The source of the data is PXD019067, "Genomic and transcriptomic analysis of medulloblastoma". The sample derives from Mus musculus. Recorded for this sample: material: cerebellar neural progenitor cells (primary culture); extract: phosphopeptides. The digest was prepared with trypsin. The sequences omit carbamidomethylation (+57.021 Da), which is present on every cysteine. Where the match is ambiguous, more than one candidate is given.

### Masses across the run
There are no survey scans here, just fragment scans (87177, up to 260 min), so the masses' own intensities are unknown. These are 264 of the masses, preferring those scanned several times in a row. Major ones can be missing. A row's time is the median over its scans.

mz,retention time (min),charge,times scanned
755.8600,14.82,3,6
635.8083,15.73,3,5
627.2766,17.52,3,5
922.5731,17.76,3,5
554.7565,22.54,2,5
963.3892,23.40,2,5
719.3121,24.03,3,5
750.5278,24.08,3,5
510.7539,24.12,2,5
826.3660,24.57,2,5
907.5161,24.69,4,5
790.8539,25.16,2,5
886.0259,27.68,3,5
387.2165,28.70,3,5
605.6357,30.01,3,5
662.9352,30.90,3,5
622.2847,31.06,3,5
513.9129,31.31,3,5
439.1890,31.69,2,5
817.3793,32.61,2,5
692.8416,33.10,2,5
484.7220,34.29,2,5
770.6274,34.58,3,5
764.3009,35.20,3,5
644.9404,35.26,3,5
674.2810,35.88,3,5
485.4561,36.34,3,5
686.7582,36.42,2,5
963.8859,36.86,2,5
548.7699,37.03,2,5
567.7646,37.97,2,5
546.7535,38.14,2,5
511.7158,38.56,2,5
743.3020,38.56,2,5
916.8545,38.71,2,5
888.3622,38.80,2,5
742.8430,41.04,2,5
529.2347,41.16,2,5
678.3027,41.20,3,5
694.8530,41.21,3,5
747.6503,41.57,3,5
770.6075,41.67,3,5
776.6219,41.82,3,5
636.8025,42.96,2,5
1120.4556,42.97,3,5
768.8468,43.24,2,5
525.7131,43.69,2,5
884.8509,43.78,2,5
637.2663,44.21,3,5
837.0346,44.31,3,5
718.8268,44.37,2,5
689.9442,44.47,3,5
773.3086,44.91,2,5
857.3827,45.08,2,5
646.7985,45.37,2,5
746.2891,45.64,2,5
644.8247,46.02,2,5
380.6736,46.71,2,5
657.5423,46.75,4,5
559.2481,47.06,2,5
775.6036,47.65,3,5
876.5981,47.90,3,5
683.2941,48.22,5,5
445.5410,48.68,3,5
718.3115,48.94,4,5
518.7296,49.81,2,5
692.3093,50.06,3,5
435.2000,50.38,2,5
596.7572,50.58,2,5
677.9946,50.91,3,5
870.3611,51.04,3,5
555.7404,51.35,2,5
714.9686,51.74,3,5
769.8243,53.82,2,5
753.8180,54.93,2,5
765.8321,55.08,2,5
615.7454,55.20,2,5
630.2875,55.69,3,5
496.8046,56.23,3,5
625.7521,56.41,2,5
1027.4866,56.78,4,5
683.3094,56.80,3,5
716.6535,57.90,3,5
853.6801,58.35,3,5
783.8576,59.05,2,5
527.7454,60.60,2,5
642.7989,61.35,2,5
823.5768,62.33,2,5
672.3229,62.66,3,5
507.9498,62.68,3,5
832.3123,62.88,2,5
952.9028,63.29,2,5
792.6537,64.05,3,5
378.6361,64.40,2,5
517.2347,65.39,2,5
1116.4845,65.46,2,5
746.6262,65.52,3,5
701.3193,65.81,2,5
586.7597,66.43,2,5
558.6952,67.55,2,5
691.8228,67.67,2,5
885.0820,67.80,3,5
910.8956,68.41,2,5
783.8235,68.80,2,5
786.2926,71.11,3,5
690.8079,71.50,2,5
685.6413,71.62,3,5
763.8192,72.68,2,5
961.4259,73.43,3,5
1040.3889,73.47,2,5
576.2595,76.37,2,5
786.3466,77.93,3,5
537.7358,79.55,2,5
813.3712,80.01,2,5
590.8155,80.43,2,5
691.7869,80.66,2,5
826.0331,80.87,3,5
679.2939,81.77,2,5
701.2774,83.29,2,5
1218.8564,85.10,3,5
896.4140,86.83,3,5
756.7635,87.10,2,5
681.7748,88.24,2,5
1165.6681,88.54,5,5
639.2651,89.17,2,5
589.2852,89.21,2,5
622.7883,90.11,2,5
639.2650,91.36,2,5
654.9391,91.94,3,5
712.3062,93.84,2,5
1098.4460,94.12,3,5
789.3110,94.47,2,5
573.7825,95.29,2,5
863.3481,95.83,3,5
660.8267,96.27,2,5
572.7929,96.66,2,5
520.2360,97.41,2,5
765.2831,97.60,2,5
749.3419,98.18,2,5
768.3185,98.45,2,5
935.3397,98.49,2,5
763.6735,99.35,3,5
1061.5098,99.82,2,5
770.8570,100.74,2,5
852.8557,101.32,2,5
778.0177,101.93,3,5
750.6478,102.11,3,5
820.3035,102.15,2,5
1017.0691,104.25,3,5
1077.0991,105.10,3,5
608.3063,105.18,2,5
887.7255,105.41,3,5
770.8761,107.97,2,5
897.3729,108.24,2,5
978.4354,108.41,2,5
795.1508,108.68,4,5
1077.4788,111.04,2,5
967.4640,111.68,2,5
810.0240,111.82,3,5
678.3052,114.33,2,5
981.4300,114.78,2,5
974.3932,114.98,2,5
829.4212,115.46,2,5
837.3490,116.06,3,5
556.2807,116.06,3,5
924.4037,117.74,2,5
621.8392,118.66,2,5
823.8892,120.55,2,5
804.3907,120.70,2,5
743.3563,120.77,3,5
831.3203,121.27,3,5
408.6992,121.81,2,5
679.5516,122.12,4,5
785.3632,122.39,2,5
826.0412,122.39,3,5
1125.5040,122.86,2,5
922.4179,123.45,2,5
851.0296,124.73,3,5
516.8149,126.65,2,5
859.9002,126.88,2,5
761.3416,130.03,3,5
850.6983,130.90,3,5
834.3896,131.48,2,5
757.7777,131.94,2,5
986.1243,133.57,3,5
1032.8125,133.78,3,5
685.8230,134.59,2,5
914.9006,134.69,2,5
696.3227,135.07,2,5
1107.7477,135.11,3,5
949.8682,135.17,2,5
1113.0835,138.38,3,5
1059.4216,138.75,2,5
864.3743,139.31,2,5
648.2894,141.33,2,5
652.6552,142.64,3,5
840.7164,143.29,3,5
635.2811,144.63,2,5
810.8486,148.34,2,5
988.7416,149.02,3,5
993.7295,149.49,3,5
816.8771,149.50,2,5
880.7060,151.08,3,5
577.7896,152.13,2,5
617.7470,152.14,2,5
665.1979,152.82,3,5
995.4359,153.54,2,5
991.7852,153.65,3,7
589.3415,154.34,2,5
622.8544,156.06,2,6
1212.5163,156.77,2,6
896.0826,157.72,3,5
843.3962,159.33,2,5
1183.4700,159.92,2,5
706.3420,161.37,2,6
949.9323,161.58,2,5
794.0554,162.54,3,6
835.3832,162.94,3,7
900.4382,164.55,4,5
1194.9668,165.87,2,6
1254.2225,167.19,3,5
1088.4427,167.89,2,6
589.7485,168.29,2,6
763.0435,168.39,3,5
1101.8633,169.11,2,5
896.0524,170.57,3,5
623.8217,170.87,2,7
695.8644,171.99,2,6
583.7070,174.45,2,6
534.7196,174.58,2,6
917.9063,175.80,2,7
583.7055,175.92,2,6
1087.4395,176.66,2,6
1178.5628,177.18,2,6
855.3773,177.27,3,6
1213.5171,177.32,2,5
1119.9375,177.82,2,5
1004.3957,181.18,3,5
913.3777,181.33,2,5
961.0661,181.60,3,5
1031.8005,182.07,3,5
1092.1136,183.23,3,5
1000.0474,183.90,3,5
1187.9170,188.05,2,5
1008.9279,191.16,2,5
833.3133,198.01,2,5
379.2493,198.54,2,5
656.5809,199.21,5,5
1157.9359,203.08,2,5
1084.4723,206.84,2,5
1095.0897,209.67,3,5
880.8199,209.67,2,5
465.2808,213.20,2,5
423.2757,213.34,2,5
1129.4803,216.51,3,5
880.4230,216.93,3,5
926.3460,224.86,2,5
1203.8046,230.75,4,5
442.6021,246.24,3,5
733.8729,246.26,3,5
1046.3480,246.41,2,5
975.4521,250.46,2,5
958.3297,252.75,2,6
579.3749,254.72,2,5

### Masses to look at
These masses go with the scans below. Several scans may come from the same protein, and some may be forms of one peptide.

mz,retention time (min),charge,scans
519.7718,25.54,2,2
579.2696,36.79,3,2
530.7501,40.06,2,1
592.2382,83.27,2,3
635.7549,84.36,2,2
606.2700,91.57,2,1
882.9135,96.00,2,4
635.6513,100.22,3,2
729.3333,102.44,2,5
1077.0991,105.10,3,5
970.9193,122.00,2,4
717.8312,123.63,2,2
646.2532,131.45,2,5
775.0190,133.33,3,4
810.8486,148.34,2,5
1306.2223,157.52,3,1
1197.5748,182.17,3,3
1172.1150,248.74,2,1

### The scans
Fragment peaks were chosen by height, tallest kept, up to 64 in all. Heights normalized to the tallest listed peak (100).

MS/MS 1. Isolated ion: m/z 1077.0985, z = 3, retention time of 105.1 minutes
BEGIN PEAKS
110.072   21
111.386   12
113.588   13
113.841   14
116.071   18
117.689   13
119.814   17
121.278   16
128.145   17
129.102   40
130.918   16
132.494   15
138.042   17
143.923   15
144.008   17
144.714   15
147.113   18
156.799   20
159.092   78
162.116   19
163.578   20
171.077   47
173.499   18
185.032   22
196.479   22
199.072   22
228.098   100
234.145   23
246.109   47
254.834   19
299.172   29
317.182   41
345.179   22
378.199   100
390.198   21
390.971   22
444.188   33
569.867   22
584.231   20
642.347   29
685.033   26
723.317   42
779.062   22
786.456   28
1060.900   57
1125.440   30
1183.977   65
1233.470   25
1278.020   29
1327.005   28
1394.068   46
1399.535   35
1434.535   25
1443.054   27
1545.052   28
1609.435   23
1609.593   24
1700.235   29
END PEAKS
Matched peaks:
129.102	y1-H2O
147.113	y1
159.092	imm(W)
171.077	b2-H2O
228.098	b3-H2O
234.145	y2
246.109	b3
317.182	a4
345.179	b4
378.199	y4
723.317	y7
1060.900	y18++
1183.977	y21-H3PO4++
1394.068	y24-H3PO4++
1399.535	y23++
1434.535	y24-NH3++
1443.054	y24++
Candidates, best first:
#1 STGVSFWTQDSDENEQERQS[Phospho]DTEDGSSK, 0.60
#2 STGVSFWTQDS[Phospho]DENEQERQSDTEDGSSK, 0.25
Source protein: Protein phosphatase 1 regulatory subunit 12A (Ppp1r12a, Q9DBR7)

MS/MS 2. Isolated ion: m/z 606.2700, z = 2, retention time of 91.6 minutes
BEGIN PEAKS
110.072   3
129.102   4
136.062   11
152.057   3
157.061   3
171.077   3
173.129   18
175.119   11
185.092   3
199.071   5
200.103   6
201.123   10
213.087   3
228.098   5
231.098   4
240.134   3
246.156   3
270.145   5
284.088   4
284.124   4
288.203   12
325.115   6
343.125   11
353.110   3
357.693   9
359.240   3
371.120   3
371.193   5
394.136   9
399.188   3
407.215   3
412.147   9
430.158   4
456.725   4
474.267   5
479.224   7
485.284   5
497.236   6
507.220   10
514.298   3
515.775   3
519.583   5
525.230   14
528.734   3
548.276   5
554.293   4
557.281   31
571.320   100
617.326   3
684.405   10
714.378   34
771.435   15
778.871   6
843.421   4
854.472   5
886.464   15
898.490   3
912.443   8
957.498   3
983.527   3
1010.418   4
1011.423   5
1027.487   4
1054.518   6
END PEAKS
Matched peaks:
157.061	b2-H3PO4
173.129	int(SL-CO)
175.119	y1
201.123	int(SL)
228.098	b3-H3PO4
284.124	int(PGE)
288.203	y2
343.125	b4-H3PO4
430.158	b5-H3PO4
474.267	y4
554.293	y5-NH3
557.281	p-H3PO4++
571.320	y5
684.405	y6
771.435	y7
886.464	y8
957.498	y9
Candidates, best first:
#1 S[Phospho]SADSLPGELR, 0.55
#2 SS[Phospho]ADSLPGELR, 0.40
Source protein: Nuclear receptor coactivator 5 (Ncoa5, B7ZC24)

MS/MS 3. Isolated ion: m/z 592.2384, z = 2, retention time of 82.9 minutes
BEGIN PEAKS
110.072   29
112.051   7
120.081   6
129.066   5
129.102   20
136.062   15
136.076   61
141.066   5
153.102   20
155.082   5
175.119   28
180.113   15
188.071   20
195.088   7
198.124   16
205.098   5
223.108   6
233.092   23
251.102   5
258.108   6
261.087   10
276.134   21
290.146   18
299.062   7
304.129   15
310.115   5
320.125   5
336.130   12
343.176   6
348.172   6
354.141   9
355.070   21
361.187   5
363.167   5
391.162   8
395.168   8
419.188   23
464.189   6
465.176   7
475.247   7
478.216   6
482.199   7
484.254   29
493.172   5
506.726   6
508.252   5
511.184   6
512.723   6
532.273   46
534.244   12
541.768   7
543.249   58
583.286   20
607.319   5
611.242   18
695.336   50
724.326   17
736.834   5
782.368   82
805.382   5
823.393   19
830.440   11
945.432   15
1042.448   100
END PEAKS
Matched peaks:
136.076	imm(Y)
141.066	b2-H3PO4
175.119	y1
290.146	y2
304.129	b3-H3PO4
348.172	y5++
391.162	b4-H3PO4
419.188	y3
532.273	y4
543.249	p-H3PO4++
695.336	y5
782.368	y6
945.432	y7
Candidates, best first:
#1 AS[Phospho]YSYLEDR, 0.99
Source protein: Protein phosphatase 1 regulatory subunit 12A (Ppp1r12a, Q9DBR7)

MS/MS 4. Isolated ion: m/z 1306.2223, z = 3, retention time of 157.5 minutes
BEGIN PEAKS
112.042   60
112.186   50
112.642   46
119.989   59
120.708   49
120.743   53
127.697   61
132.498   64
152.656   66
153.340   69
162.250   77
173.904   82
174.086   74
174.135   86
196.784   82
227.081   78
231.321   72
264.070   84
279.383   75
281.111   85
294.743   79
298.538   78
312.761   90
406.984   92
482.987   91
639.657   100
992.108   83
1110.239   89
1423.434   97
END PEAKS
Matched peaks: nothing assigned
Candidates, best first: no confident match

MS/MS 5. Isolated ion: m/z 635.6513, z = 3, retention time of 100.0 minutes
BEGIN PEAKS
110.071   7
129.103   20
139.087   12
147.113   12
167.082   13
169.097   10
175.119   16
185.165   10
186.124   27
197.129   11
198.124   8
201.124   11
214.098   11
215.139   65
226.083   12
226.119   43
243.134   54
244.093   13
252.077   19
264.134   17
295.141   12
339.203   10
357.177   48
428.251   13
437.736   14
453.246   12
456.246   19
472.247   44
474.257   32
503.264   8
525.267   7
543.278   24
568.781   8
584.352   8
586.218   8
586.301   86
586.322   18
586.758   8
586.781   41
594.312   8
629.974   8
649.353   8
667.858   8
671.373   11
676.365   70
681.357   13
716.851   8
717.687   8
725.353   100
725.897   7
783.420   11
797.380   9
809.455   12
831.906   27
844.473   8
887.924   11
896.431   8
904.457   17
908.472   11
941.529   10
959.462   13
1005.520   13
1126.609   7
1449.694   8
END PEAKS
Matched peaks:
129.103	y1-H2O
147.113	y1
197.129	int(VP)
198.124	int(PQ-CO)
215.139	a2
226.083	int(EN-H2O)
226.119	int(PQ)
243.134	b2
244.093	int(EN)
339.203	int(PQL)
357.177	b3
428.251	a4
453.246	int(PQLN)
456.246	b4
474.257	y4
543.278	y5-H3PO4
629.974	p-NH3+++
671.373	y6-H3PO4
676.365	y12-H3PO4++
681.357	b6
725.353	y12++
725.897	y13-H3PO4++
831.906	y14++
887.924	y15-NH3++
896.431	y15++
1126.609	y10-H3PO4
1449.694	y12
Candidates, best first:
#1 LENVPQLNLDKS[Phospho]PTEK, 0.99
Source protein: Poly(ADP-ribose) glycohydrolase (Parg, O88622)

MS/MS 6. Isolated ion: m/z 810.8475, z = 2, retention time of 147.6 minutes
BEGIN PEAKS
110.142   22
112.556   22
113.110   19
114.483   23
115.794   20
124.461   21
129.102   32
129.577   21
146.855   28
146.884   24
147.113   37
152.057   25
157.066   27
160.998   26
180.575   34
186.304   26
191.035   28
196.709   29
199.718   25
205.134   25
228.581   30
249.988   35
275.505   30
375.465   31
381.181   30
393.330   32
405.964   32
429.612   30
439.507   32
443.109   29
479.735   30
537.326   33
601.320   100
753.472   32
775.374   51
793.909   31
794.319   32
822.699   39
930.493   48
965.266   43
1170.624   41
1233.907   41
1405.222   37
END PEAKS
Matched peaks: nothing assigned
Candidates, best first: unknown

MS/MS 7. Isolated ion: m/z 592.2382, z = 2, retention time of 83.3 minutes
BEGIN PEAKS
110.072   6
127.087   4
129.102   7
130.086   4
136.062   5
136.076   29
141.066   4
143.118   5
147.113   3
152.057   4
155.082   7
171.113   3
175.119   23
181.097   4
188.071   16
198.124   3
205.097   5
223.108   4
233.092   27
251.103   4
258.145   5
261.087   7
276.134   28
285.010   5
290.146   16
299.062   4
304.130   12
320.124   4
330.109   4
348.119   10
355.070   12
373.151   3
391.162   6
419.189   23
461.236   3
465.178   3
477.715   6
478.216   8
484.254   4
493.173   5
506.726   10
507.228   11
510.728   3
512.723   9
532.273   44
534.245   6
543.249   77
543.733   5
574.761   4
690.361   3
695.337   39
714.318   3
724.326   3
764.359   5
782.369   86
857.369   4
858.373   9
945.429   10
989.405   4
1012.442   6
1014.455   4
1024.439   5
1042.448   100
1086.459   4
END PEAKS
Same precursor as scan 3 and at about the same time. The peaks in common include scan 3's y1, y2, y3, y4, y5, y6 and y7.
Matched peaks:
136.076	imm(Y)
141.066	b2-H3PO4
175.119	y1
223.108	int(YS-CO)
233.092	int(YS-H2O)
251.103	int(YS)
290.146	y2
304.130	b3-H3PO4
391.162	b4-H3PO4
419.189	y3
532.273	y4
543.249	p-H3PO4++
695.337	y5
764.359	y6-H2O
782.369	y6
945.429	y7
1014.455	y8-H3PO4
Candidates, best first:
#1 AS[Phospho]YSYLEDR, 0.99
Source protein: Protein phosphatase 1 regulatory subunit 12A (Ppp1r12a, Q9DBR7)

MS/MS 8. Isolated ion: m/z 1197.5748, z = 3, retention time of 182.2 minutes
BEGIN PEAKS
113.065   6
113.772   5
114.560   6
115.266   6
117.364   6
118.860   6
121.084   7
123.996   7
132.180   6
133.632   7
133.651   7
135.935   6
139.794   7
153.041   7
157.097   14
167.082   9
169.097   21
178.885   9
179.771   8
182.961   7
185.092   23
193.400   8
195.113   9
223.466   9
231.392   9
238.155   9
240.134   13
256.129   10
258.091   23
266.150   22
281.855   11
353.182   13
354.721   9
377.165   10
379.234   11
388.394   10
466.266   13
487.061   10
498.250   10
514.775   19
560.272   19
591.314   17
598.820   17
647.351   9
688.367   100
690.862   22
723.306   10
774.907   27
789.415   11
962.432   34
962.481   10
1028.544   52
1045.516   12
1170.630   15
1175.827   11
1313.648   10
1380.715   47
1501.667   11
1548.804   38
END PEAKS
Matched peaks:
157.097	int(PS-CO)
167.082	int(PS-H2O)
169.097	int(PA)
185.092	int(PS)
195.113	int(PP)
240.134	int(PAA)
256.129	int(SAP)
258.091	int(PC)
266.150	int(PAP)
353.182	int(PAPS)
466.266	b5-H3PO4
514.775	y10++
591.314	y5
598.820	y12++
688.367	y6
690.862	y14++
774.907	y16++
789.415	y7
1028.544	y10
1170.630	b13-H3PO4
1380.715	y14
1548.804	y16
Candidates, best first:
#1 SLS[Phospho]PVLPAAHGSAPASDPCFPAPSPAPAATPPEAFK, 0.30
#2 S[Phospho]LSPVLPAAHGSAPASDPCFPAPSPAPAATPPEAFK, 0.30
#3 SLSPVLPAAHGS[Phospho]APASDPCFPAPSPAPAATPPEAFK, 0.20
#4 SLSPVLPAAHGSAPAS[Phospho]DPCFPAPSPAPAATPPEAFK, 0.05
Source protein: Rho guanine nucleotide exchange factor 18 (Arhgef18, Q6P9R4)

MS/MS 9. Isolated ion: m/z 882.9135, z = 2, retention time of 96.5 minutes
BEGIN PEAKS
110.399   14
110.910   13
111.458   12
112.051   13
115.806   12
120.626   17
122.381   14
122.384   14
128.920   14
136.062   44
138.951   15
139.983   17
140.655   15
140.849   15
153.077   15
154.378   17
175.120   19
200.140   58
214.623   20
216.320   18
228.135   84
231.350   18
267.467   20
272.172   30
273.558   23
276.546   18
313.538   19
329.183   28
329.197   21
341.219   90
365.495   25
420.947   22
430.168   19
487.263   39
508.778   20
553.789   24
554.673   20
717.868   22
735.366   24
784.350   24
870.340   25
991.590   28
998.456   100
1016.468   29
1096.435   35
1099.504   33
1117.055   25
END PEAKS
Matched peaks:
175.120	y1
200.140	a2
228.135	b2
329.183	int(VQT)
341.219	b3
487.263	y4
870.340	y7
998.456	y9-H3PO4
1096.435	y9
1099.504	y10-H3PO4
Candidates, best first:
#1 NILVQTPESES[Phospho]PQSR, 0.90
#2 NILVQTPES[Phospho]ESPQSR, 0.05
Source protein: E3 ubiquitin-protein ligase TRIM9 (Trim9, Q8C7M3)

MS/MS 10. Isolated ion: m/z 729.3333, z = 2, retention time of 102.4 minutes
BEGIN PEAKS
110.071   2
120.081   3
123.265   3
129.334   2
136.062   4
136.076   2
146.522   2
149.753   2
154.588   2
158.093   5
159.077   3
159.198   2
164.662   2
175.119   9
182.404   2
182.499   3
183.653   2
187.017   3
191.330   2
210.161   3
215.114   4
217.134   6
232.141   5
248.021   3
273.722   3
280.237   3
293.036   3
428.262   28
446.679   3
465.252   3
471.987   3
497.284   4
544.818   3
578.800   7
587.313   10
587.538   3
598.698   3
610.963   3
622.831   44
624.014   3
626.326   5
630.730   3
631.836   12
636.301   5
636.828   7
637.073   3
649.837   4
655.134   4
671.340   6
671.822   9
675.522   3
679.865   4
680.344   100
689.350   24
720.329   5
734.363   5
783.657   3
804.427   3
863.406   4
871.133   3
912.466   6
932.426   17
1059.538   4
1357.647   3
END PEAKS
Matched peaks:
120.081	imm(F)
158.093	y1-NH3
159.077	a2
175.119	y1
215.114	y2-NH3
232.141	y2
428.262	y4
465.252	y8-H3PO4++
497.284	y5-H3PO4
587.313	y10-H3PO4++
622.831	y11-H3PO4++
626.326	y6-H3PO4
636.301	y10++
671.822	y11++
680.344	p-H3PO4++
720.329	p-H2O++
734.363	b6
863.406	b7
932.426	b8-H3PO4
Candidates, best first:
#1 DAPFFRES[Phospho]PVGR, 0.99
Source protein: Periphilin-1 (Pphln1, Q8K2H1)

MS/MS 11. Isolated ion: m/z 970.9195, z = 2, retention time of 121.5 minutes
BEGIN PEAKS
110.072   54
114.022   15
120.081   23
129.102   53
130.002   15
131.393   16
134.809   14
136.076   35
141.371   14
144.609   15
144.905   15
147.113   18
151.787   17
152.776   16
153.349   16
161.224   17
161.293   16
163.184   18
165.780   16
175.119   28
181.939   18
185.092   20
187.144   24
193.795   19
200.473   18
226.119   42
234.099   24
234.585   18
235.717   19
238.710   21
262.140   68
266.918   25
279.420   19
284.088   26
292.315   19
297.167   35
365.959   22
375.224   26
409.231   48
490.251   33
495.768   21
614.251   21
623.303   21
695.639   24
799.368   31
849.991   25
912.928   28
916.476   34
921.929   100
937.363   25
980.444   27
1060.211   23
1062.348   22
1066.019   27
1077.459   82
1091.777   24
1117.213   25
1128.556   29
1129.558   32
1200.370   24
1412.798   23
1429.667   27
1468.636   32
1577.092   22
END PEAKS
Matched peaks:
129.102	y1-H2O
136.076	imm(Y)
147.113	y1
262.140	y2
297.167	b3-H3PO4
375.224	y3
490.251	y4
799.368	b9-H3PO4
921.929	p-H3PO4++
1077.459	b11-H3PO4
1468.636	b14-H3PO4
Candidates, best first:
#1 RAS[Phospho]GSGVSDYDYLDLDK, 0.50
#2 RASGSGVS[Phospho]DYDYLDLDK, 0.30
#3 RASGS[Phospho]GVSDYDYLDLDK, 0.10
Source protein: E3 ubiquitin-protein ligase TRIM9 (Trim9, Q8C7M3)

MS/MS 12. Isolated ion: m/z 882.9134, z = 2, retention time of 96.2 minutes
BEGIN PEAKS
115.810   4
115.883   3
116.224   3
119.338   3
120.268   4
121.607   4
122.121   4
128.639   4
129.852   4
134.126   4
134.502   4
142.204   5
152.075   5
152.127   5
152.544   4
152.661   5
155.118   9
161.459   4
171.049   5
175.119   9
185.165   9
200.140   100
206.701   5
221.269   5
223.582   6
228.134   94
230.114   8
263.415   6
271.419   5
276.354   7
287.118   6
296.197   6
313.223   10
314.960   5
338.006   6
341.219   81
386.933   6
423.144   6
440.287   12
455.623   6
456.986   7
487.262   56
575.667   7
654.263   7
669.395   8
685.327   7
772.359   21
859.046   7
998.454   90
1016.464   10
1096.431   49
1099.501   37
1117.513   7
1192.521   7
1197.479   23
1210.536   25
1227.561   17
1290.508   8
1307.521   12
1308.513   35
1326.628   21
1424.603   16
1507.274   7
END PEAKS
The same precursor as scan 9 and at about the same time. Recurring here: that scan's b2, b3, y1, y4 and y9.
Matched peaks:
175.119	y1
200.140	a2
228.134	b2
230.114	int(QT)
313.223	a3
341.219	b3
440.287	b4
487.262	y4
654.263	y5
669.395	b6
685.327	y6-H3PO4
772.359	y7-H3PO4
998.454	y9-H3PO4
1096.431	y9
1099.501	y10-H3PO4
1197.479	y10
1227.561	y11-H3PO4
1307.521	y11-H2O
1308.513	y11-NH3
1326.628	y12-H3PO4
1424.603	y12
Candidates, best first:
#1 NILVQTPESES[Phospho]PQSR, 0.98
Source protein: E3 ubiquitin-protein ligase TRIM9 (Trim9, Q8C7M3)

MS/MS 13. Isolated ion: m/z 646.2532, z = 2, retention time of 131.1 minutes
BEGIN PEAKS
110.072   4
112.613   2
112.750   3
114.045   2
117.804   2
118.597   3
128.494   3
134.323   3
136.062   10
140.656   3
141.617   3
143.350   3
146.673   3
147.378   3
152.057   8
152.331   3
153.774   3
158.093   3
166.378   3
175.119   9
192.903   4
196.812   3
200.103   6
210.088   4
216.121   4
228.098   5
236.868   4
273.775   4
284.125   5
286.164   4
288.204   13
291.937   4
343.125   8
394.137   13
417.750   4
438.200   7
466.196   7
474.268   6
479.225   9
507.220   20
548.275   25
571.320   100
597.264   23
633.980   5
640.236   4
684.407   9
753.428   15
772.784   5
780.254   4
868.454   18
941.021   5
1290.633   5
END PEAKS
Matched peaks:
158.093	y1-NH3
175.119	y1
228.098	b3-H3PO4
284.125	int(PGE)
286.164	y5++
288.204	y2
343.125	b4-H3PO4
474.268	y4
571.320	y5
597.264	p-H3PO4++
684.407	y6
753.428	y7-H3PO4
868.454	y8-H3PO4
Candidates, best first:
#1 SS[Phospho]ADS[Phospho]LPGELR, 0.50
#2 S[Phospho]SADS[Phospho]LPGELR, 0.50
Source protein: Nuclear receptor coactivator 5 (Ncoa5, B7ZC24)

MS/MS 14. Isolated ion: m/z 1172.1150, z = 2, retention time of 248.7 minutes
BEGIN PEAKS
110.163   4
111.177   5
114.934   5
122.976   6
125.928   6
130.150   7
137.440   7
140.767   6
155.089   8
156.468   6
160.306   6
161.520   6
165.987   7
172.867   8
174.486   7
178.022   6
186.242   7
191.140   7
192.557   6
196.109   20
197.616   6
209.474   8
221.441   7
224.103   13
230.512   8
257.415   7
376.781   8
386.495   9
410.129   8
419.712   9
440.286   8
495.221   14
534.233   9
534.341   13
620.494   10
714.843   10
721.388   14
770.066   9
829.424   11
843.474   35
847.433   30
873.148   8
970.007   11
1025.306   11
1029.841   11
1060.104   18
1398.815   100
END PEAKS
Matched peaks:
224.103	b3-H3PO4
495.221	b6-H3PO4
534.341	y4
843.474	y7
847.433	b10-H3PO4
1060.104	y20++
1398.815	y12
Candidates, best first:
#1 GS[Phospho]PPSSGPVVPVLVFPPDLVFR, 0.80
Source protein: Motile sperm domain-containing protein 3 (Mospd3, Q8BGG6), if the peptide is right

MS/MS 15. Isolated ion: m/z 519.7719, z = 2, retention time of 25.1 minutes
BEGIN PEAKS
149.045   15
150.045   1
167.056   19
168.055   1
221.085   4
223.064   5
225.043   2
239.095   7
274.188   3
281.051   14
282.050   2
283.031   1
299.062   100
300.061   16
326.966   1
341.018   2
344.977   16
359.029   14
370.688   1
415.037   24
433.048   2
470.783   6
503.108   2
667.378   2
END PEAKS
Matched peaks:
274.188	y2
470.783	p-H3PO4++
667.378	b8-H3PO4
Candidates, best first:
#1 ATALS[Phospho]GLAVR, 0.50
#2 AT[Phospho]ALSGLAVR, 0.10
Source protein: Small integral membrane protein 10-like protein 3 (Smim10l3, Q5U425), if the peptide is right

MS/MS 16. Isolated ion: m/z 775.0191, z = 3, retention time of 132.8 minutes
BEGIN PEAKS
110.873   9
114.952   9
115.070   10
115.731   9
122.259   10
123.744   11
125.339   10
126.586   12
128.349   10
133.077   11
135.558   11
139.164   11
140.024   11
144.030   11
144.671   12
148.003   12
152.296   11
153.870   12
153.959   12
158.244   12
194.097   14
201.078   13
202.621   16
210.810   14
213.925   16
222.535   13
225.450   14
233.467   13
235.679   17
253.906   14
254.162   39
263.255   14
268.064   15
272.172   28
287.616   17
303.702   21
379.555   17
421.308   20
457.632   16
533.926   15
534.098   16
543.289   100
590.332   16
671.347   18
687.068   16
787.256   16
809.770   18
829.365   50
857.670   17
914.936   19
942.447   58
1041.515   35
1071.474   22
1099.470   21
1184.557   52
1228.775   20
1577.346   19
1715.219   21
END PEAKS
Matched peaks:
254.162	b2
272.172	y2
543.289	y5
671.347	y6
829.365	b7
942.447	b8
1041.515	b9
1071.474	y10-H3PO4
1184.557	y11-H3PO4
Candidates, best first:
#1 RPPS[Phospho]PDVIVLSDS[Phospho]EQPSSPR, 0.50
#2 RPPS[Phospho]PDVIVLS[Phospho]DSEQPSSPR, 0.35
Source protein: Transcriptional repressor p66 alpha (Gatad2a, Q8CHY6)

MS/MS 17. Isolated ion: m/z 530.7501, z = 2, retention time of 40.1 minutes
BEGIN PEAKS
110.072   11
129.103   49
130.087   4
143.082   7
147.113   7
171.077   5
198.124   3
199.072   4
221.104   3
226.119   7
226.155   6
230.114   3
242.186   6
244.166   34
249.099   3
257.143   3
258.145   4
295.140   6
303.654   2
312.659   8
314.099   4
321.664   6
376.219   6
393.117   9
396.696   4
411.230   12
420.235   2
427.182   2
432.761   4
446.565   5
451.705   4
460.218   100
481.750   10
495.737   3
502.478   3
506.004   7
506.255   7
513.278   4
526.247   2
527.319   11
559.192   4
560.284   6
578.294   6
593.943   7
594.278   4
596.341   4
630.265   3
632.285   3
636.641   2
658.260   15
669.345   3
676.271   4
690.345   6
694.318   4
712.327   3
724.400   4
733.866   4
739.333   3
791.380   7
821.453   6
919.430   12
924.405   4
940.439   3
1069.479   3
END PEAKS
Matched peaks: nothing assigned
Candidates, best first: no peptide assigned

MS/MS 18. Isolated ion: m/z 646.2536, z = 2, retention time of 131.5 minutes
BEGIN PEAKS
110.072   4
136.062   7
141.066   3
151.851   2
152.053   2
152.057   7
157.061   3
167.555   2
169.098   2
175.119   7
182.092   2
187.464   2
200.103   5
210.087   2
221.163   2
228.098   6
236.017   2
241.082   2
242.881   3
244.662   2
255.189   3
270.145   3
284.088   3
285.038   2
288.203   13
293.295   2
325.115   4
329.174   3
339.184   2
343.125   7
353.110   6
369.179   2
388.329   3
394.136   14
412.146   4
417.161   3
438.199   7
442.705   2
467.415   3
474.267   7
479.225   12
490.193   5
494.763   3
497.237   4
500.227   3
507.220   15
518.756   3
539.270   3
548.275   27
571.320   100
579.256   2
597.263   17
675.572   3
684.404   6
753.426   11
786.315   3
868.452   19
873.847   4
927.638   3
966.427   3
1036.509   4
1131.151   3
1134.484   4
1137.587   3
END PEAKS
Matched peaks:
157.061	b2-H3PO4
175.119	y1
228.098	b3-H3PO4
288.203	y2
343.125	b4-H3PO4
474.267	y4
571.320	y5
597.263	p-H3PO4++
684.404	y6
753.426	y7-H3PO4
868.452	y8-H3PO4
966.427	y8
Candidates, best first:
#1 S[Phospho]SADS[Phospho]LPGELR, 0.55
#2 SS[Phospho]ADS[Phospho]LPGELR, 0.40
Source protein: Nuclear receptor coactivator 5 (Ncoa5, B7ZC24)

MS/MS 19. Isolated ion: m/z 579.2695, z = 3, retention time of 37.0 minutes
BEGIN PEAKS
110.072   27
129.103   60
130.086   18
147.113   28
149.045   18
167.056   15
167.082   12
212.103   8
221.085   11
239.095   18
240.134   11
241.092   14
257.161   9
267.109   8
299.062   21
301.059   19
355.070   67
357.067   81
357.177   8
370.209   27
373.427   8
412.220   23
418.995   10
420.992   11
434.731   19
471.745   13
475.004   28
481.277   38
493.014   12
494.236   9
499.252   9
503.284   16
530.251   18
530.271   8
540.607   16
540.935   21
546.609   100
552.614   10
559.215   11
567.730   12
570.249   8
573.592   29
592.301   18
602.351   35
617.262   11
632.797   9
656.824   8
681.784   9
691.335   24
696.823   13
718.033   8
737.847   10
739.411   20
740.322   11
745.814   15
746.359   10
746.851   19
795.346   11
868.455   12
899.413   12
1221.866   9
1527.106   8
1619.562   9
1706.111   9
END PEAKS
Matched peaks:
110.072	imm(H)
129.103	y1-H2O
130.086	y1-NH3
147.113	y1
240.134	b2-NH3
257.161	b2
267.109	int(EH)
357.177	int(VEQ)
370.209	y6++
434.731	y7++
494.236	int(HVEQ)
499.252	y8++
503.284	y4
546.609	p-H3PO4+++
559.215	b9-NH3++
567.730	b9++
573.592	p-NH3+++
592.301	y10++
602.351	y5
617.262	b10++
632.797	b11-H3PO4++
656.824	y11++
681.784	b11++
691.335	y12-H3PO4++
696.823	b12-H3PO4++
739.411	y6
740.322	y12++
745.814	b12++
746.359	b13-H3PO4++
795.346	b13++
868.455	y7
899.413	b8-H3PO4
Candidates, best first:
#1 KQS[Phospho]ESVEEHVEQVK, 0.98
Source protein: Dmx-like 2 (Dmxl2, B0V2P5)

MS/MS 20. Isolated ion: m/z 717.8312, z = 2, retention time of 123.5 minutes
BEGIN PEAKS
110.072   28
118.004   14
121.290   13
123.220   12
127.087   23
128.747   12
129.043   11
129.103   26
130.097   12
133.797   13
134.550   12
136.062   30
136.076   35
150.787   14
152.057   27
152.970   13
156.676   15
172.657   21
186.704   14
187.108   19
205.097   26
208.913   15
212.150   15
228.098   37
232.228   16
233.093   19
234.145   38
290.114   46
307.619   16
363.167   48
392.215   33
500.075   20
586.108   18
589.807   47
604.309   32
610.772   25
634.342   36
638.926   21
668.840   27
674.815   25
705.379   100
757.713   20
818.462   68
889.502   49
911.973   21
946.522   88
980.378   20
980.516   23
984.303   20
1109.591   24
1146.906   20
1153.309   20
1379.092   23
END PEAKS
Matched peaks:
129.103	y1-H2O
136.076	imm(Y)
228.098	b3-H3PO4
234.145	y2
392.215	y4
589.807	y12-H3PO4++
634.342	y6
668.840	p-H3PO4++
705.379	y7
818.462	y8
889.502	y9
946.522	y10
1109.591	y11
Candidates, best first:
#1 TGS[Phospho]YGALAEISASK, 0.85
#2 T[Phospho]GSYGALAEISASK, 0.15
Source protein: Protein phosphatase 1 regulatory subunit 12A (Ppp1r12a, Q9DBR7)

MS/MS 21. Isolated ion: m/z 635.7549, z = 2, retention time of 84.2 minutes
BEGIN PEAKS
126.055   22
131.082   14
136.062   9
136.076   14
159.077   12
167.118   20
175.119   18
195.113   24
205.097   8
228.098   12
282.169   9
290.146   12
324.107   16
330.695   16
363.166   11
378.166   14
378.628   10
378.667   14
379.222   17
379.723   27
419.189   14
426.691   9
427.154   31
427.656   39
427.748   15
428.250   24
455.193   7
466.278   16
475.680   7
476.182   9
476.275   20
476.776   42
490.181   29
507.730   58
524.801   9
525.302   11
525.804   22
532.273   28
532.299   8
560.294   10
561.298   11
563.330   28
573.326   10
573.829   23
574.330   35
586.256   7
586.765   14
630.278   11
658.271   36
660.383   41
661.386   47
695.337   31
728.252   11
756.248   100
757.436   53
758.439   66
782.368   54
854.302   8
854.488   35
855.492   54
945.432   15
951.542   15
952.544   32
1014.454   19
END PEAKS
Compared with scan 3, the neutral mass is about 87.03 Da heavier. Recurring here: scan 3's y1, y2, y3, y4, y5, y6 and y7.
Matched peaks:
131.082	a2
136.076	imm(Y)
159.077	b2
175.119	y1
228.098	b3-H3PO4
290.146	y2
419.189	y3
507.730	y8-H3PO4++
532.273	y4
586.765	p-H3PO4++
695.337	y5
782.368	y6
945.432	y7
1014.454	y8-H3PO4
Candidates, best first:
#1 SAS[Phospho]YSYLEDR, 0.99
Source protein: Protein phosphatase 1 regulatory subunit 12A (Ppp1r12a, Q9DBR7)

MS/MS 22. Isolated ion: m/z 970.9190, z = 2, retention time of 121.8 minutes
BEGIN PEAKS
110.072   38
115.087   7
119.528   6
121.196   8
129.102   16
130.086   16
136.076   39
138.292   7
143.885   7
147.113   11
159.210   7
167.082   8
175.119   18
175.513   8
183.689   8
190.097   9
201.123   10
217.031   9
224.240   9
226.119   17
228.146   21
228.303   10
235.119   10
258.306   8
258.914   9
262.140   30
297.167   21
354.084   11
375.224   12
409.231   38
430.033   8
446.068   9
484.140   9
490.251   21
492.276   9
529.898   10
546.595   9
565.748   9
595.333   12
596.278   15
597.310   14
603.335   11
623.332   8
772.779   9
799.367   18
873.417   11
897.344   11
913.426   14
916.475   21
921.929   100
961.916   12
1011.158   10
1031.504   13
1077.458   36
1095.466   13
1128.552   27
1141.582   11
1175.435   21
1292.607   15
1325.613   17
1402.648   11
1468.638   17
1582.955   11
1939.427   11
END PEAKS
Matched peaks:
129.102	y1-H2O
130.086	y1-NH3
136.076	imm(Y)
147.113	y1
228.146	b2
262.140	y2
297.167	b3-H3PO4
375.224	y3
490.251	y4
597.310	b7-H3PO4
603.335	y5
799.367	b9-H3PO4
897.344	b9
921.929	p-H3PO4++
961.916	p-H2O++
1077.458	b11-H3PO4
1175.435	b11
1402.648	y12
1468.638	b14-H3PO4
Candidates, best first:
#1 RAS[Phospho]GSGVSDYDYLDLDK, 0.80
#2 RASGS[Phospho]GVSDYDYLDLDK, 0.20
Source protein: E3 ubiquitin-protein ligase TRIM9 (Trim9, Q8C7M3)

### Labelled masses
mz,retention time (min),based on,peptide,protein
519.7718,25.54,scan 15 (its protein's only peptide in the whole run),ATALS[Phospho]GLAVR (uncertain),"Smim10l3, if the peptide is right (rests on one peptide)"
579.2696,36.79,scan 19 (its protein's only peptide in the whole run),KQS[Phospho]ESVEEHVEQVK,Dmxl2 (rests on one peptide)
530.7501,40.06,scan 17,unlabelled,-
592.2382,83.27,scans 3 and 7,AS[Phospho]YSYLEDR,Ppp1r12a
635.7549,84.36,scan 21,SAS[Phospho]YSYLEDR,Ppp1r12a
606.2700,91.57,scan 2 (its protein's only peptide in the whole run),S[Phospho]SADSLPGELR (site uncertain),Ncoa5 (rests on one peptide)
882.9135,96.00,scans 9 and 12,NILVQTPESES[Phospho]PQSR,Trim9
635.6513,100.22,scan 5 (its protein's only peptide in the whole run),LENVPQLNLDKS[Phospho]PTEK,Parg (rests on one peptide)
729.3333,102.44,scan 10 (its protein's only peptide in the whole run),DAPFFRES[Phospho]PVGR,Pphln1 (rests on one peptide)
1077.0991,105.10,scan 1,STGVSFWTQDSDENEQERQS[Phospho]DTEDGSSK (site uncertain),Ppp1r12a
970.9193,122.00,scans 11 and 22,RAS[Phospho]GSGVSDYDYLDLDK (site uncertain),Trim9
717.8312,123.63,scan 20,TGS[Phospho]YGALAEISASK (site uncertain),Ppp1r12a
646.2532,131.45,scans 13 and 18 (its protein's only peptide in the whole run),S[Phospho]SADS[Phospho]LPGELR (site uncertain),Ncoa5 (rests on one peptide)
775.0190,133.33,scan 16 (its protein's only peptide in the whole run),RPPS[Phospho]PDVIVLSDS[Phospho]EQPSSPR (site uncertain),Gatad2a (rests on one peptide)
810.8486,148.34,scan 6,unlabelled,-
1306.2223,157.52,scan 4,unlabelled,-
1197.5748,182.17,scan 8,SLS[Phospho]PVLPAAHGSAPASDPCFPAPSPAPAATPPEAFK (site uncertain),Arhgef18
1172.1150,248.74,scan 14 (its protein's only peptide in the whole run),GS[Phospho]PPSSGPVVPVLVFPPDLVFR (uncertain),"Mospd3, if the peptide is right (rests on one peptide)"

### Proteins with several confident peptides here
- Scans 1, 3, 7, 20 and 21: 4 peptides of Protein phosphatase 1 regulatory subunit 12A (Ppp1r12a, Q9DBR7). These scans cover residues 443-456, 851-878 and 907-916 of its 1029 residues.
- Scans 9, 11, 12 and 22: 2 peptides of E3 ubiquitin-protein ligase TRIM9 (Trim9, Q8C7M3). These scans cover residues 36-67 of its 817 residues.